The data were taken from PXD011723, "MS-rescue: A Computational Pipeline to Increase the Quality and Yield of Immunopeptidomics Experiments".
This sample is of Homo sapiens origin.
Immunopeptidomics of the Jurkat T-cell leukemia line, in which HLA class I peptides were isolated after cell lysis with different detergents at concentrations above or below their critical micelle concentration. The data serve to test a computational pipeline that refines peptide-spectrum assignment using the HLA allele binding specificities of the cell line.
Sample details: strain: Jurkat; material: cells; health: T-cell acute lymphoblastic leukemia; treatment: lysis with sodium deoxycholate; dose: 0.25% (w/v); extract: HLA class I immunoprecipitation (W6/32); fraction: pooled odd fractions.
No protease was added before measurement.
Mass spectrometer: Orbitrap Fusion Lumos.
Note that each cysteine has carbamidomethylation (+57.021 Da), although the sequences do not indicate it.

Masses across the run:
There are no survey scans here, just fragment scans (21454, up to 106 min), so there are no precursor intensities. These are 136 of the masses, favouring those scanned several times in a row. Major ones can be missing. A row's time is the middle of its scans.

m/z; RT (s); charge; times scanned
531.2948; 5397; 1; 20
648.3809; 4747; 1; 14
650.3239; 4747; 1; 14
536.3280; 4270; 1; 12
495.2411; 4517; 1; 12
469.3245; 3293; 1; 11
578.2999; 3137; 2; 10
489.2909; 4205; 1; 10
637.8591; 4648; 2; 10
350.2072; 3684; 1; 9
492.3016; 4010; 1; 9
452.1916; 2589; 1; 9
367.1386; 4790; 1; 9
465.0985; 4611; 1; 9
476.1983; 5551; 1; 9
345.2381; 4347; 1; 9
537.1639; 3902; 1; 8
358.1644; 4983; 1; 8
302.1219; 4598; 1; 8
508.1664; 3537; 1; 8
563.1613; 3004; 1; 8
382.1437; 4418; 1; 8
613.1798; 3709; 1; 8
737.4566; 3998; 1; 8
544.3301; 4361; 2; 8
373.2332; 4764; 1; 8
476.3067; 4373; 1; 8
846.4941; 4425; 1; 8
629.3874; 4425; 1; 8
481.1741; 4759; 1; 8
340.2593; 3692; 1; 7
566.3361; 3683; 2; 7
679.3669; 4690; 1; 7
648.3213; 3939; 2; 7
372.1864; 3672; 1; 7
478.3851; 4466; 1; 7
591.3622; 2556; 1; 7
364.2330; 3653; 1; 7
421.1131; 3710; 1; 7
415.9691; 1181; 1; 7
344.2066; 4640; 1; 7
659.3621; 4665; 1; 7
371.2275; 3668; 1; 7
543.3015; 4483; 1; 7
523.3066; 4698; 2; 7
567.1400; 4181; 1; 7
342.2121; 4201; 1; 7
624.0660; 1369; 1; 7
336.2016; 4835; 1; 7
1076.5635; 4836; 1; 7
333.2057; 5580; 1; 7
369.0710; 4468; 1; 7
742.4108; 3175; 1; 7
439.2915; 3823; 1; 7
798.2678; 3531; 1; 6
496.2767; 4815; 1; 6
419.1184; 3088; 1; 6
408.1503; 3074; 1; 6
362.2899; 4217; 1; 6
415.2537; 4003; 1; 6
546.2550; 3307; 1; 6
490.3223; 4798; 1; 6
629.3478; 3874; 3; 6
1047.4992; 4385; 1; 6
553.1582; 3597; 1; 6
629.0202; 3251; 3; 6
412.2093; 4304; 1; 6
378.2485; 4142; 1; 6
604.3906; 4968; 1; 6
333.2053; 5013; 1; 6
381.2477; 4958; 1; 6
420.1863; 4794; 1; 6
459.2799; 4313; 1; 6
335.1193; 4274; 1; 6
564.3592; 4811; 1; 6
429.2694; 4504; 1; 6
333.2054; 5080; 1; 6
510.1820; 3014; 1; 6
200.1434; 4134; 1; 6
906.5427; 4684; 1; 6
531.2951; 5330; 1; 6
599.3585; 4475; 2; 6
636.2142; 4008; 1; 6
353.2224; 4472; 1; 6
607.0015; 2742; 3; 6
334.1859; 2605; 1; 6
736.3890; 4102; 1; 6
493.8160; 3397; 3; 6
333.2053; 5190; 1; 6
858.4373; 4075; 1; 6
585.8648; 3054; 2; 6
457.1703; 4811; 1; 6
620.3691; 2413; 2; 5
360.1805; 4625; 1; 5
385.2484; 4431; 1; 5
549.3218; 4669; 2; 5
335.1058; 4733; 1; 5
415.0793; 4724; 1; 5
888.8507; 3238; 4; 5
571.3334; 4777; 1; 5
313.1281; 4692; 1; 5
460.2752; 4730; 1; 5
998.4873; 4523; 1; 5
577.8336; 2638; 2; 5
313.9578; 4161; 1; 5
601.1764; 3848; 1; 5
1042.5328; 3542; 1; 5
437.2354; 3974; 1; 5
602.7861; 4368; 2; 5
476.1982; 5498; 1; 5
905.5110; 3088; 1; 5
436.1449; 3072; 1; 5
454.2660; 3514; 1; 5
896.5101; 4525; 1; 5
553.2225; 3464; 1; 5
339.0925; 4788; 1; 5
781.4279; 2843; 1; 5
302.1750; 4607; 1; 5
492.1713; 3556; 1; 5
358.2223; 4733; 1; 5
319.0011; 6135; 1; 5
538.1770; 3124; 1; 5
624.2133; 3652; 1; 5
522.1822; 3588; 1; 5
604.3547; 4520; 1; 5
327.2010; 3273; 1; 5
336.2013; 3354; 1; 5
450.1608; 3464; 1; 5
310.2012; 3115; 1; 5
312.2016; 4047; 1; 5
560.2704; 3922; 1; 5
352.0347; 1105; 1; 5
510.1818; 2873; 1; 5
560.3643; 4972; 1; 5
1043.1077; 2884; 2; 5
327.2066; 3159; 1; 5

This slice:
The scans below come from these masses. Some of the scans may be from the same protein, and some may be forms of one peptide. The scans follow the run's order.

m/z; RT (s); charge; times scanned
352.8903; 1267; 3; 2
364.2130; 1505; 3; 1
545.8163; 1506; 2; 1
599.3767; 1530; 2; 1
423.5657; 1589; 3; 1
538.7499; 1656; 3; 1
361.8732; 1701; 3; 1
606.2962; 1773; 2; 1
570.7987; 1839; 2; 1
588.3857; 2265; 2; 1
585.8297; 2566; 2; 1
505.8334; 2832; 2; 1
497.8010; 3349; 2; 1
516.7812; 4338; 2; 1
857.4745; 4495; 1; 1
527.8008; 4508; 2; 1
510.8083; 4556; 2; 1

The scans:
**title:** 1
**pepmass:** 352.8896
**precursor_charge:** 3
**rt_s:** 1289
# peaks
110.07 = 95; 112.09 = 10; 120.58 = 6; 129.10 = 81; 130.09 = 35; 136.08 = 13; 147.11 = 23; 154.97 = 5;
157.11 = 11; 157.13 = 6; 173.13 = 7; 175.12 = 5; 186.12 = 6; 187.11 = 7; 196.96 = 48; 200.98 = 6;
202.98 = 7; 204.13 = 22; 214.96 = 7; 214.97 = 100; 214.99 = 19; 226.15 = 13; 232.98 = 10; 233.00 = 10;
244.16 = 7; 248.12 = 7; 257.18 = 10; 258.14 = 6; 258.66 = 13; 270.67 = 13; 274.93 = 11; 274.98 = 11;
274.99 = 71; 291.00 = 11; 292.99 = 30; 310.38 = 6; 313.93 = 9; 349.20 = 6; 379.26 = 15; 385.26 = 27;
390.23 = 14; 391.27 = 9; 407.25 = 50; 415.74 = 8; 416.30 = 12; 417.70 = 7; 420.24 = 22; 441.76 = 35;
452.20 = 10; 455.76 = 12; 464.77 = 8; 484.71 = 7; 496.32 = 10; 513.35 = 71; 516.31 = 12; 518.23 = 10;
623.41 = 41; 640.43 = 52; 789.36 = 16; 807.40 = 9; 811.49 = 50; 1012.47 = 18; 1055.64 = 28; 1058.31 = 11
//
Fragment annotation: no ion series assigned
Leading candidate: unidentified

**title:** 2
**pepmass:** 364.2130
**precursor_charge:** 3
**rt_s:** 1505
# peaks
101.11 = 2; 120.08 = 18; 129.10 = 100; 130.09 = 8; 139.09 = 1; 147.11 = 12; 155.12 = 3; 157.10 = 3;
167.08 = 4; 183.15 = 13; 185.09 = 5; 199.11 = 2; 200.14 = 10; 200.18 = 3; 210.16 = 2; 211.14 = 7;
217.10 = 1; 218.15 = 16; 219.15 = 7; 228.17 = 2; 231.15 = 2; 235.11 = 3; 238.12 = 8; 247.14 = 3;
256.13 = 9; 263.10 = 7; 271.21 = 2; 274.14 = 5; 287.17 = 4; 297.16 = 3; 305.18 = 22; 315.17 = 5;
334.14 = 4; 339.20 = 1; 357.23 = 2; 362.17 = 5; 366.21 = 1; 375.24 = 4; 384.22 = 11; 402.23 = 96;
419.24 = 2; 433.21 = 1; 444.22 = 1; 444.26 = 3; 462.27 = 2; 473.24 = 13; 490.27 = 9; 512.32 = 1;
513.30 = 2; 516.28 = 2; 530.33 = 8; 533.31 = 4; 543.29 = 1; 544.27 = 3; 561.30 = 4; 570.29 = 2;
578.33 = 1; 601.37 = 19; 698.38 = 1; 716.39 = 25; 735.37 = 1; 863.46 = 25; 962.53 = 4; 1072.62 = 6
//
Fragment annotation:
147.11 → y(1) +K
218.15 → y(2) +A
305.18 → y(3) +S
402.23 → y(4) +P
530.33 → y(5) +K
601.37 → y(6) +A
716.39 → y(7) +D
863.46 → y(8) +F
962.53 → y(9) +V
228.17 → b(2) +KV
375.24 → b(3) +F
490.27 → b(4) +D
561.30 → b(5) +A
129.10 → y(1)-H2O
130.09 → y(1)-NH3
200.14 → y(2)-H2O
287.17 → y(3)-H2O
384.22 → y(4)-H2O
512.32 → y(5)-H2O
513.30 → y(5)-NH3
698.38 → y(7)-H2O
210.16 → b(2)-H2O
211.14 → b(2)-NH3
357.23 → b(3)-H2O
473.24 → b(4)-NH3
543.29 → b(5)-H2O
544.27 → b(5)-NH3
101.11 → a(1)
200.18 → a(2)
462.27 → a(4)
533.31 → a(5)
157.10 → int(PS-CO)
167.08 → int(PS-H2O)
185.09 → int(PS)
219.15 → int(VF-CO)
235.11 → int(FD-CO)
238.12 → int(PSA-H2O)
247.14 → int(VF)
256.13 → int(PSA)
263.10 → int(FD)
315.17 → int(DAK)
334.14 → int(FDA)
362.17 → int(VFD)
433.21 → int(VFDA)
120.08 → imm(F)
Leading candidate: KVFDAKPSAK
How sure: confident, 99%

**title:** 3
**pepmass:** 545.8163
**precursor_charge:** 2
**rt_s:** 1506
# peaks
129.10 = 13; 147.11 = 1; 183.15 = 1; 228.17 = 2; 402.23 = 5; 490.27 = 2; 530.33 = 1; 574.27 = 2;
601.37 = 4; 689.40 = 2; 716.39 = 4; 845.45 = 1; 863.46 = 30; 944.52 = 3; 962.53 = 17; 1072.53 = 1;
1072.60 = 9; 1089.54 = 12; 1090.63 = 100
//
The same neutral mass as scan 2, in a different charge state and at about the same time. Recurring here: scan 2's b(4), y(1), y(4), y(5), y(6), y(7), y(8) and y(9).
Fragment annotation:
147.11 → y(1) +K
402.23 → y(4) +PSA
530.33 → y(5) +K
601.37 → y(6) +A
716.39 → y(7) +D
863.46 → y(8) +F
962.53 → y(9) +V
228.17 → b(2) +KV
490.27 → b(4) +FD
689.40 → b(6) +AK
944.52 → b(9) +PSA
129.10 → y(1)-H2O
845.45 → y(8)-H2O
1090.63 → precursor
Leading candidate: KVFDAKPSAK
How sure: confident, 99%

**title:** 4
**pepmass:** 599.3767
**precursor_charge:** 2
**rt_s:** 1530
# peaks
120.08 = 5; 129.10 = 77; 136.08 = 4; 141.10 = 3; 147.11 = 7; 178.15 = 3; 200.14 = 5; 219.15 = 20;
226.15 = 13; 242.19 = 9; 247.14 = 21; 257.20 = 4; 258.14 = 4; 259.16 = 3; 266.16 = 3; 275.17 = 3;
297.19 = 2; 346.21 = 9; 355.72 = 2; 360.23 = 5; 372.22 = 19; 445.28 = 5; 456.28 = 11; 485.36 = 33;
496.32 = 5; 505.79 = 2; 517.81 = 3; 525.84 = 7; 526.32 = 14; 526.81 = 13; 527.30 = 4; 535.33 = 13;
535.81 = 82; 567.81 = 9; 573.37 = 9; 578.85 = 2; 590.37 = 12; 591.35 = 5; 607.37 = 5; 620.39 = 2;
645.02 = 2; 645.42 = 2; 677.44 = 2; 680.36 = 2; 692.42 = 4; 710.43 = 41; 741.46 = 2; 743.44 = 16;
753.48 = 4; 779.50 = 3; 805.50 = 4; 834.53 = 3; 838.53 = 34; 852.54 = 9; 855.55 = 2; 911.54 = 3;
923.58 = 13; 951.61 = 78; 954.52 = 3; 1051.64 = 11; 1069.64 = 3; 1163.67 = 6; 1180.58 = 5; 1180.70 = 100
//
Fragment annotation:
147.11 → y(1) +K
275.17 → y(2) +Q
346.21 → y(3) +A
445.28 → y(4) +V
573.37 → y(5) +K
710.43 → y(6) +H
355.72 → y(6)++
838.53 → y(7) +K
951.61 → y(8) +L
525.84 → y(9)++ +V
247.14 → b(2) +FV
360.23 → b(3) +L
753.48 → b(6) +KHK
852.54 → b(7) +V
923.58 → b(8) +A
1051.64 → b(9) +Q
526.32 → b(9)++
129.10 → y(1)-H2O
258.14 → y(2)-NH3
607.37 → b(5)-H2O
834.53 → b(7)-H2O
517.81 → b(9)-NH3++
219.15 → a(2)
590.37 → precursor-H2O++
242.19 → int(LK)
266.16 → int(KH)
120.08 → imm(F)
Leading candidate: FVLKHKVAQK
How sure: confident, 99%

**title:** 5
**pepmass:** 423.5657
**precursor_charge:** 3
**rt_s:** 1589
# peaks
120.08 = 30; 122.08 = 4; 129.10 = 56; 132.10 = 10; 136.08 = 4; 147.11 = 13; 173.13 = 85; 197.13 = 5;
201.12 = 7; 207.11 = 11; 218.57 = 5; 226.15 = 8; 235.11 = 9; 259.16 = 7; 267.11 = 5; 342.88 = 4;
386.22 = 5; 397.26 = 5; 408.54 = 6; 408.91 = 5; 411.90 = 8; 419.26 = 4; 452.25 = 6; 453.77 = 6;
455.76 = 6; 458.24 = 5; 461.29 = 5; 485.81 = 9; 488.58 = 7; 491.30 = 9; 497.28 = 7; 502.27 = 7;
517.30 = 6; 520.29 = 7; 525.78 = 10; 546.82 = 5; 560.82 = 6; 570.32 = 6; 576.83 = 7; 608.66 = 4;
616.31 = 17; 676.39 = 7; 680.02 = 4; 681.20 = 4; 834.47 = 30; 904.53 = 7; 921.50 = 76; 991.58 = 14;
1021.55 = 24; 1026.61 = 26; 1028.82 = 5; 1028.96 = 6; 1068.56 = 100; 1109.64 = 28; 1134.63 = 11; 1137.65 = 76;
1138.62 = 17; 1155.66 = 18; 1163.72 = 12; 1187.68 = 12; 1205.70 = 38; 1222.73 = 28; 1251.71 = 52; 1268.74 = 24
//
Fragment annotation:
147.11 → y(1) +K
419.26 → y(4) +GSK
676.39 → y(6) +EK
834.47 → y(8) +GT
921.50 → y(9) +S
1068.56 → y(10) +F
201.12 → b(2) +SI
129.10 → y(1)-H2O
452.25 → y(9)-H2O++
525.78 → y(10)-H2O++
173.13 → a(2)
120.08 → imm(F)
Leading candidate: SIFSGTEKGSKK
How sure: fairly confident, 95%

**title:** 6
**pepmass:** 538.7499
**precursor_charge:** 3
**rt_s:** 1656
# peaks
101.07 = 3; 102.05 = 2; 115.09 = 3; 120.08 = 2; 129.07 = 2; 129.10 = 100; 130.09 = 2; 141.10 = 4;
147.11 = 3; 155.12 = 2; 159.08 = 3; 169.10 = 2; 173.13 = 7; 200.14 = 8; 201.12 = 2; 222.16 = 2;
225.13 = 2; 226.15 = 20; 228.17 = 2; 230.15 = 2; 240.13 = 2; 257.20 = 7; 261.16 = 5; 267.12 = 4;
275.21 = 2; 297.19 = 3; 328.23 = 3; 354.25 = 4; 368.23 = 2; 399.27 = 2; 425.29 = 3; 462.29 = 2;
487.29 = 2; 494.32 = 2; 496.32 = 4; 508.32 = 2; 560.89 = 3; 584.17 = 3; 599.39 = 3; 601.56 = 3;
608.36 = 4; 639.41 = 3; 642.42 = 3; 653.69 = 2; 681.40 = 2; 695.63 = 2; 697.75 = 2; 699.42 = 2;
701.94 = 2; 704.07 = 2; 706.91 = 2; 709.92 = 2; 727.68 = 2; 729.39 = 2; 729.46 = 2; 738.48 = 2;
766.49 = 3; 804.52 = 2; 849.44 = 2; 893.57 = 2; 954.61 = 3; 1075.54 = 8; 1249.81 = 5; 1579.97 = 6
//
Fragment annotation: no ion series assigned
Leading candidate: unknown

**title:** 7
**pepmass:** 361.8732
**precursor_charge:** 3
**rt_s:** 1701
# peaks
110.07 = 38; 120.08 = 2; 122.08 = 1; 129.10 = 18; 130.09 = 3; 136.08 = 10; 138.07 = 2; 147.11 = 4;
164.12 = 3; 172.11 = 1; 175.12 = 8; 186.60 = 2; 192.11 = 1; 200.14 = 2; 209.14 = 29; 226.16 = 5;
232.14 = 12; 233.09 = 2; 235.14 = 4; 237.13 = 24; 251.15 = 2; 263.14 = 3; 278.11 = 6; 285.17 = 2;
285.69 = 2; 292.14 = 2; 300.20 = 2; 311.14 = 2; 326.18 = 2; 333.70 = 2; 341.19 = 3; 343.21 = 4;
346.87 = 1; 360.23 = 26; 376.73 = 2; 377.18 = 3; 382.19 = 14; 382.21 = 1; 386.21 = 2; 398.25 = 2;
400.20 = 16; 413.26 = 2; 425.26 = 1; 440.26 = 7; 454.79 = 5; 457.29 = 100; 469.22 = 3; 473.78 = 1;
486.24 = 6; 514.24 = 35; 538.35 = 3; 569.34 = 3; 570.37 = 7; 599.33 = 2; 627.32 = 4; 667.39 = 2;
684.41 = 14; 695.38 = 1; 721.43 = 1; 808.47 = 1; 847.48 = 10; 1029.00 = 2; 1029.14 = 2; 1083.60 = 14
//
Fragment annotation:
175.12 → y(1) +R
232.14 → y(2) +G
360.23 → y(3) +K
457.29 → y(4) +P
570.37 → y(5) +L
285.69 → y(5)++
684.41 → y(6) +N
847.48 → y(7) +Y
473.78 → y(8)++ +V
237.13 → b(2) +HV
400.20 → b(3) +Y
514.24 → b(4) +N
627.32 → b(5) +L
343.21 → y(3)-NH3
172.11 → y(3)-NH3++
440.26 → y(4)-NH3
667.39 → y(6)-NH3
382.19 → b(3)-H2O
209.14 → a(2)
486.24 → a(4)
599.33 → a(5)
1083.60 → precursor
226.16 → int(PK)
235.14 → int(VY-CO)
263.14 → int(VY)
278.11 → int(YN)
377.18 → int(VYN)
110.07 → imm(H)
136.08 → imm(Y)
Leading candidate: HVYNLPKGR
How sure: confident, 99%

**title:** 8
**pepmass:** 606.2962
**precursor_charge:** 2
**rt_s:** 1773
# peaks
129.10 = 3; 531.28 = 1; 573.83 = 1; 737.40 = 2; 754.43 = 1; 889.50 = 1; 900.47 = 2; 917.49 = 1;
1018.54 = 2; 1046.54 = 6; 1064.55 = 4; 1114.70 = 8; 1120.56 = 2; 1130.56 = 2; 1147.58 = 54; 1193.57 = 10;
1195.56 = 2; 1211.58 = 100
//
Fragment annotation:
754.43 → b(6)
917.49 → b(7) +Y
1046.54 → b(8) +E
737.40 → b(6)-NH3
900.47 → b(7)-NH3
889.50 → a(7)
1018.54 → a(8)
1211.58 → precursor
Leading candidate: RRQEAIYEM[+15.9949]
How sure: fairly confident, 90%

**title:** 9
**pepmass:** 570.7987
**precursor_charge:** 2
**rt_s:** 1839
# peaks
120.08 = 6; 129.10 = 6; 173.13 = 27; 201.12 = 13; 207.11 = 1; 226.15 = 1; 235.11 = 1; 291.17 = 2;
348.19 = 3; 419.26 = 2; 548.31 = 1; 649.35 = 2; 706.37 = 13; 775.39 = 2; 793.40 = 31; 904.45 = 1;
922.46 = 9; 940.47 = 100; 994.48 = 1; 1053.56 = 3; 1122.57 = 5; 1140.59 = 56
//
Against scan 5, the neutral mass is about 128.09 Da lighter. Recurring here: that scan's b(2). Shifted by that mass: scan 5's y(4) to 291.17 (y(3) here), y(6) to 548.31 (y(5) here), y(8) to 706.37 (y(7) here), y(9) to 793.40 (y(8) here), y(10) to 940.47 (y(9) here).
Fragment annotation:
291.17 → y(3) +GSK
419.26 → y(4) +K
548.31 → y(5) +E
649.35 → y(6) +T
706.37 → y(7) +G
793.40 → y(8) +S
940.47 → y(9) +F
1053.56 → y(10) +I
201.12 → b(2) +SI
348.19 → b(3) +F
994.48 → b(10)
129.10 → y(1)-H2O
775.39 → y(8)-H2O
922.46 → y(9)-H2O
173.13 → a(2)
1140.59 → precursor
207.11 → int(FS-CO)
235.11 → int(FS)
120.08 → imm(F)
Leading candidate: SIFSGTEKGSK
How sure: confident, 99%

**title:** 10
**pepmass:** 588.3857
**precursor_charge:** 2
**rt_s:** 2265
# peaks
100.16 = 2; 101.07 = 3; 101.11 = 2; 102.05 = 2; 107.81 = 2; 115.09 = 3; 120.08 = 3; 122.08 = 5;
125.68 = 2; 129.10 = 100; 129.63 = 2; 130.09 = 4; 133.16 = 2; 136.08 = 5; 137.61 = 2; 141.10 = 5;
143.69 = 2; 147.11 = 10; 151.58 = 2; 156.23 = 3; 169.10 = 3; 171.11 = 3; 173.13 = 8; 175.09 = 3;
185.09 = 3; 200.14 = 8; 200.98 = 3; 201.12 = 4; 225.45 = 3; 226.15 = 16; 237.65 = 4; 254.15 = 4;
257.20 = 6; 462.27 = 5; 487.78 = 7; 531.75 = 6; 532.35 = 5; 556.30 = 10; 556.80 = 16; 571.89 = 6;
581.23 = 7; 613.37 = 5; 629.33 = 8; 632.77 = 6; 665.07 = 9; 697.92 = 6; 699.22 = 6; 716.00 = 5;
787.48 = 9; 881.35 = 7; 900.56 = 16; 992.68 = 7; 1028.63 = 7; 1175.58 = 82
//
Fragment annotation: no ion series assigned
Leading candidate: none found

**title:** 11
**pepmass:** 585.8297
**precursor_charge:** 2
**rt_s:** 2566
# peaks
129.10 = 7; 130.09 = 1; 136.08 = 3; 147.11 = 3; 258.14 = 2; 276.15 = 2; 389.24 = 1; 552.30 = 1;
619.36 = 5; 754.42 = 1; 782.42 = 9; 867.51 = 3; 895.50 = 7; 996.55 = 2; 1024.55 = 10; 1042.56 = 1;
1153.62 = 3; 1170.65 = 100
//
Fragment annotation:
147.11 → y(1) +K
276.15 → y(2) +E
389.24 → y(3) +L
552.30 → y(4) +Y
619.36 → b(5)
782.42 → b(6) +Y
895.50 → b(7) +L
1024.55 → b(8) +E
129.10 → y(1)-H2O
130.09 → y(1)-NH3
258.14 → y(2)-H2O
754.42 → a(6)
867.51 → a(7)
996.55 → a(8)
1170.65 → precursor
136.08 → imm(Y)
Leading candidate: RTVYVYLEK
How sure: confident, 99%

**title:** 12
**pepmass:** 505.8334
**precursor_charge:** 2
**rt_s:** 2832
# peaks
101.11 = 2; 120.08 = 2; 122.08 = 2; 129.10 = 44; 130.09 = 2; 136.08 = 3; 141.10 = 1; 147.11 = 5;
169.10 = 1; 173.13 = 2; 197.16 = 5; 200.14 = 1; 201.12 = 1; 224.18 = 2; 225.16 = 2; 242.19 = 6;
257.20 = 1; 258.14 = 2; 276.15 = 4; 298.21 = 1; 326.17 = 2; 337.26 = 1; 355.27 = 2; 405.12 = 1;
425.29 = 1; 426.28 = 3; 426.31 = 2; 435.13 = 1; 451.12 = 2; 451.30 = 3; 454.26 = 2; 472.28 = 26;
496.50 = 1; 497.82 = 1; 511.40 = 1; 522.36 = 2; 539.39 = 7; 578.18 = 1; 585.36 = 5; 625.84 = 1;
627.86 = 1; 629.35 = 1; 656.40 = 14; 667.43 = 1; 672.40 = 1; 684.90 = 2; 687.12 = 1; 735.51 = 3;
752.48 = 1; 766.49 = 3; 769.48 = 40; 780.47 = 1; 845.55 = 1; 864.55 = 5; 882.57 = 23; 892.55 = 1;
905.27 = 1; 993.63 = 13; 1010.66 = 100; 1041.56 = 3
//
Fragment annotation:
147.11 → y(1) +K
276.15 → y(2) +E
472.28 → y(4) +PV
585.36 → y(5) +I
656.40 → y(6) +A
769.48 → y(7) +L
882.57 → y(8) +L
242.19 → b(2) +KL
355.27 → b(3) +L
426.31 → b(4) +A
539.39 → b(5) +I
735.51 → b(7) +PV
864.55 → b(8) +E
129.10 → y(1)-H2O
130.09 → y(1)-NH3
258.14 → y(2)-H2O
454.26 → y(4)-H2O
224.18 → b(2)-H2O
225.16 → b(2)-NH3
337.26 → b(3)-H2O
522.36 → b(5)-NH3
101.11 → a(1)
511.40 → a(5)
1010.66 → precursor
298.21 → int(LLA)
326.17 → int(PVE)
Leading candidate: KLLAIPVEK
How sure: confident, 99%

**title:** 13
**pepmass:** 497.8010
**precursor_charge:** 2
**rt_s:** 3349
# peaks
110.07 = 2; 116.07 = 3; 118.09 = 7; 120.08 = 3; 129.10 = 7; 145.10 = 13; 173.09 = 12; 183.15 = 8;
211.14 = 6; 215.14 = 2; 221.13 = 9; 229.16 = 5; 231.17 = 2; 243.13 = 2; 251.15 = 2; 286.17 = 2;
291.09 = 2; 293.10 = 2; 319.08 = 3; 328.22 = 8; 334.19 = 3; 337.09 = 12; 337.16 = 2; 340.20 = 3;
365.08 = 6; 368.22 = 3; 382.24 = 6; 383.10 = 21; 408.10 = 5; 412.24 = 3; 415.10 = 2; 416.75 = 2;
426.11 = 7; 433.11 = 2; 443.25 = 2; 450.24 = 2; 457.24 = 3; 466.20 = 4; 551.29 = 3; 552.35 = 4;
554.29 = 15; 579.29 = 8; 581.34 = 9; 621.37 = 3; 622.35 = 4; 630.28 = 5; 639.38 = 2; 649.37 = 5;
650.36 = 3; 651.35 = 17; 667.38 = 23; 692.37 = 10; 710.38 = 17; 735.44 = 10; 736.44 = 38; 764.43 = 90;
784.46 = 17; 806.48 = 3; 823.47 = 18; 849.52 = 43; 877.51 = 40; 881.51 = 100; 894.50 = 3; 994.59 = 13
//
Fragment annotation:
118.09 → y(1) +V
231.17 → y(2) +L
328.22 → y(3) +P
443.25 → y(4) +D
784.46 → y(7) +NKV
881.51 → y(8) +P
211.14 → b(2) +LP
552.35 → b(5) +NKV
667.38 → b(6) +D
334.19 → b(6)++
764.43 → b(7) +P
877.51 → b(8) +L
649.37 → b(6)-H2O
183.15 → a(2)
639.38 → a(6)
736.44 → a(7)
849.52 → a(8)
994.59 → precursor
340.20 → int(PNK)
457.24 → int(NKVD)
554.29 → int(PNKVD)
651.35 → int(PNKVDP)
Leading candidate: LPNKVDPLV
How sure: confident, 99%

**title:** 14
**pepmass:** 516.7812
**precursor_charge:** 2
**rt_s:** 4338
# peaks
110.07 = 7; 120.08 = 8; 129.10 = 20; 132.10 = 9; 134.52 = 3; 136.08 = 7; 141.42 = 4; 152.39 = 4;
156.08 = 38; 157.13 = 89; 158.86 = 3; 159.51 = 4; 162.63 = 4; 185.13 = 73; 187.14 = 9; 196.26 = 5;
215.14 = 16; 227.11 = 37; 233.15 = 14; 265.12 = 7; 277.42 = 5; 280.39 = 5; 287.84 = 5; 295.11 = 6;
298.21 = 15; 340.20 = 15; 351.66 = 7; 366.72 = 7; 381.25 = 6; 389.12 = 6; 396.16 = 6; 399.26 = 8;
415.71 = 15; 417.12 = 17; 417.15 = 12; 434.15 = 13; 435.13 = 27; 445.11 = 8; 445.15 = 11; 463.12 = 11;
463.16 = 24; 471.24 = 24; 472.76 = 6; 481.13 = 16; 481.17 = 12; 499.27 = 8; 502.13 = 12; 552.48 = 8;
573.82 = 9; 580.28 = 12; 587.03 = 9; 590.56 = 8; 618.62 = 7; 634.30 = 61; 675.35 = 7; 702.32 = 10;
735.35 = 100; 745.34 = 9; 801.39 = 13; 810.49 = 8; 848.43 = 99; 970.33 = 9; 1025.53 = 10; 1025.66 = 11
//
Fragment annotation:
156.08 → y(1) +H
227.11 → y(2) +A
340.20 → y(3) +I
471.24 → y(4) +M
634.30 → y(5) +Y
735.35 → y(6) +T
848.43 → y(7) +L
185.13 → b(2) +AL
298.21 → b(3) +L
399.26 → b(4) +T
415.71 → y(7)-H2O++
381.25 → b(4)-H2O
675.35 → b(6)-H2O
157.13 → a(2)
187.14 → int(LT-CO)
215.14 → int(LT)
265.12 → int(TY)
295.11 → int(YM)
396.16 → int(TYM)
110.07 → imm(H)
136.08 → imm(Y)
Leading candidate: ALLTYMIAH
How sure: confident, 99%

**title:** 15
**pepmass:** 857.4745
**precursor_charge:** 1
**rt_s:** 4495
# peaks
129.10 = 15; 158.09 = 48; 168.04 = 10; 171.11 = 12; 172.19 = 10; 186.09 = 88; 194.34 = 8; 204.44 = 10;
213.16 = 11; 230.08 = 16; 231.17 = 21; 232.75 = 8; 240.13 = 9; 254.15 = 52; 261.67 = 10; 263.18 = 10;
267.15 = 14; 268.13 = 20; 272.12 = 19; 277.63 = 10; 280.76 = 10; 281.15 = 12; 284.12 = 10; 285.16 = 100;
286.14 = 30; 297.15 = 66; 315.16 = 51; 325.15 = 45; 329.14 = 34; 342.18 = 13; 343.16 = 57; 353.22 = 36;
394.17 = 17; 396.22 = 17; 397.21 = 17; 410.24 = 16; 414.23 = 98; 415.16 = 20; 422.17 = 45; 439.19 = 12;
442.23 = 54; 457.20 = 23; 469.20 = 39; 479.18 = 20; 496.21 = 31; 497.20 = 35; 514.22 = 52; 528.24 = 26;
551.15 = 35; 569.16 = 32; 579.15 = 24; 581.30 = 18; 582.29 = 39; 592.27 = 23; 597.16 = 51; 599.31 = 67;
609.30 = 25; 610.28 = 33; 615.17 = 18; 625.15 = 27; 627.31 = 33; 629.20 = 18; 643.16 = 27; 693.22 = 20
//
Fragment annotation:
231.17 → y(2) +VL
186.09 → b(2) +NA
285.16 → b(3) +V
342.18 → b(4) +G
457.20 → b(5) +D
514.22 → b(6) +G
627.31 → b(7) +I
213.16 → y(2)-H2O
325.15 → b(4)-NH3
439.19 → b(5)-H2O
496.21 → b(6)-H2O
497.20 → b(6)-NH3
609.30 → b(7)-H2O
610.28 → b(7)-NH3
158.09 → a(2)
599.31 → a(7)
230.08 → int(GDG)
272.12 → int(VGD)
286.14 → int(DGI)
329.14 → int(VGDG)
343.16 → int(AVGD)
Leading candidate: NAVGDGIVL
How sure: confident, 99%

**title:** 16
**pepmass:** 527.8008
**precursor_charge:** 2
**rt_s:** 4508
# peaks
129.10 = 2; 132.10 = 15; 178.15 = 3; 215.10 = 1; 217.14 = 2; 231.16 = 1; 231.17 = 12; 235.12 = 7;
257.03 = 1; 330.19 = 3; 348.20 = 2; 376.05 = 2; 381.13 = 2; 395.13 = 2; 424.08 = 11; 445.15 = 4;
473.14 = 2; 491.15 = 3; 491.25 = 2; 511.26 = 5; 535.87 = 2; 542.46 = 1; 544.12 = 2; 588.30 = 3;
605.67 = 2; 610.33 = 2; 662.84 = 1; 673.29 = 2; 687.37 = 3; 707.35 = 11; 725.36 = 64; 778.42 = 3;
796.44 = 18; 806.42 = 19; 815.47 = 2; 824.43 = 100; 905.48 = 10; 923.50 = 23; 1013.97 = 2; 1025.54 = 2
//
Fragment annotation:
132.10 → y(1) +L
231.17 → y(2) +V
235.12 → b(2) +HP
348.20 → b(3) +L
511.26 → b(4) +Y
610.33 → b(5) +V
725.36 → b(6) +D
824.43 → b(7) +V
923.50 → b(8) +V
330.19 → b(3)-H2O
707.35 → b(6)-H2O
806.42 → b(7)-H2O
905.48 → b(8)-H2O
796.44 → a(7)
215.10 → int(VD)
491.25 → int(LYVD)
588.30 → int(PLYVD)
687.37 → int(PLYVDV)
Leading candidate: HPLYVDVVL
How sure: confident, 99%

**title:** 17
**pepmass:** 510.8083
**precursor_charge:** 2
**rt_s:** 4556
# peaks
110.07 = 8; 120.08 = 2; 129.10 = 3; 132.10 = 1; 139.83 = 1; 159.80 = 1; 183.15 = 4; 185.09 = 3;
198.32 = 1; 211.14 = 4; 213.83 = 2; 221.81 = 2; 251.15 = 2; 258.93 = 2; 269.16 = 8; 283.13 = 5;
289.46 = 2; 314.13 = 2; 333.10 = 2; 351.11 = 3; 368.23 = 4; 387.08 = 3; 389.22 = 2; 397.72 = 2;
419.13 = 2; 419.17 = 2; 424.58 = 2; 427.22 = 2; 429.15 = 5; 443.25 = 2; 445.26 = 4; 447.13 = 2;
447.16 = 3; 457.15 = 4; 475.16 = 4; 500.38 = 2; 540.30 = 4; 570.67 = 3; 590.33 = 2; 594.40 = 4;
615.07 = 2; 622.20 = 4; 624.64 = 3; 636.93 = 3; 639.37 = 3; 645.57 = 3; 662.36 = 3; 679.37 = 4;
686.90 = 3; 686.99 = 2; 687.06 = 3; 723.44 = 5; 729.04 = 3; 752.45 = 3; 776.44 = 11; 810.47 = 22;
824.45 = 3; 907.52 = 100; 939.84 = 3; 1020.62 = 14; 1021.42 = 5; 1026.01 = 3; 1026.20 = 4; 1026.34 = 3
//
Fragment annotation:
132.10 → y(1) +I
269.16 → y(2) +H
368.23 → y(3) +V
594.40 → y(5) +LI
723.44 → y(6) +E
810.47 → y(7) +S
907.52 → y(8) +P
211.14 → b(2) +LP
427.22 → b(4) +SE
540.30 → b(5) +L
752.45 → b(7) +IV
445.26 → b(8)++ +H
251.15 → y(2)-H2O
183.15 → a(2)
185.09 → int(PS)
314.13 → int(PSE)
443.25 → int(SELI)
639.37 → int(PSELIV)
110.07 → imm(H)
Leading candidate: LPSELIVHI
How sure: confident, 99%

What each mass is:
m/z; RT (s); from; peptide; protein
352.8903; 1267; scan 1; unknown; -
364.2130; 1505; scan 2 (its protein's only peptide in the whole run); KVFDAKPSAK; HNRNPLL (rests on one peptide)
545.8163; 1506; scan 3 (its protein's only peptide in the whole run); KVFDAKPSAK; HNRNPLL (rests on one peptide)
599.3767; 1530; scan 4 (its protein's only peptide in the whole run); FVLKHKVAQK; SSR3 (rests on one peptide)
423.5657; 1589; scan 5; SIFSGTEKGSKK; PAK2
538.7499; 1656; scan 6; unknown; -
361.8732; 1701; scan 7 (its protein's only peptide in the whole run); HVYNLPKGR; TMEM209 (rests on one peptide)
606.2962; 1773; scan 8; RRQEAIYEM[+15.9949]; NET1
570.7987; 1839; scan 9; SIFSGTEKGSK; PAK2
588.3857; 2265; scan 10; unknown; -
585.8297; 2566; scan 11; RTVYVYLEK; STAG2
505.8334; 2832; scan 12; KLLAIPVEK; WDHD1
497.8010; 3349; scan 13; LPNKVDPLV; PSMC5
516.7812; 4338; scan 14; ALLTYMIAH; TYMS
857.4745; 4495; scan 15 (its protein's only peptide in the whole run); NAVGDGIVL; LCP1 (rests on one peptide)
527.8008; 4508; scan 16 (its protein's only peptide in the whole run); HPLYVDVVL; IL17RA (rests on one peptide)
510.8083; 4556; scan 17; LPSELIVHI; FBXO33

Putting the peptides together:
- Scans 5 and 9: 2 peptides of Serine/threonine-protein kinase PAK 2 (PAK2, Q13177). These scans cover residues 55-66 of its 524 residues.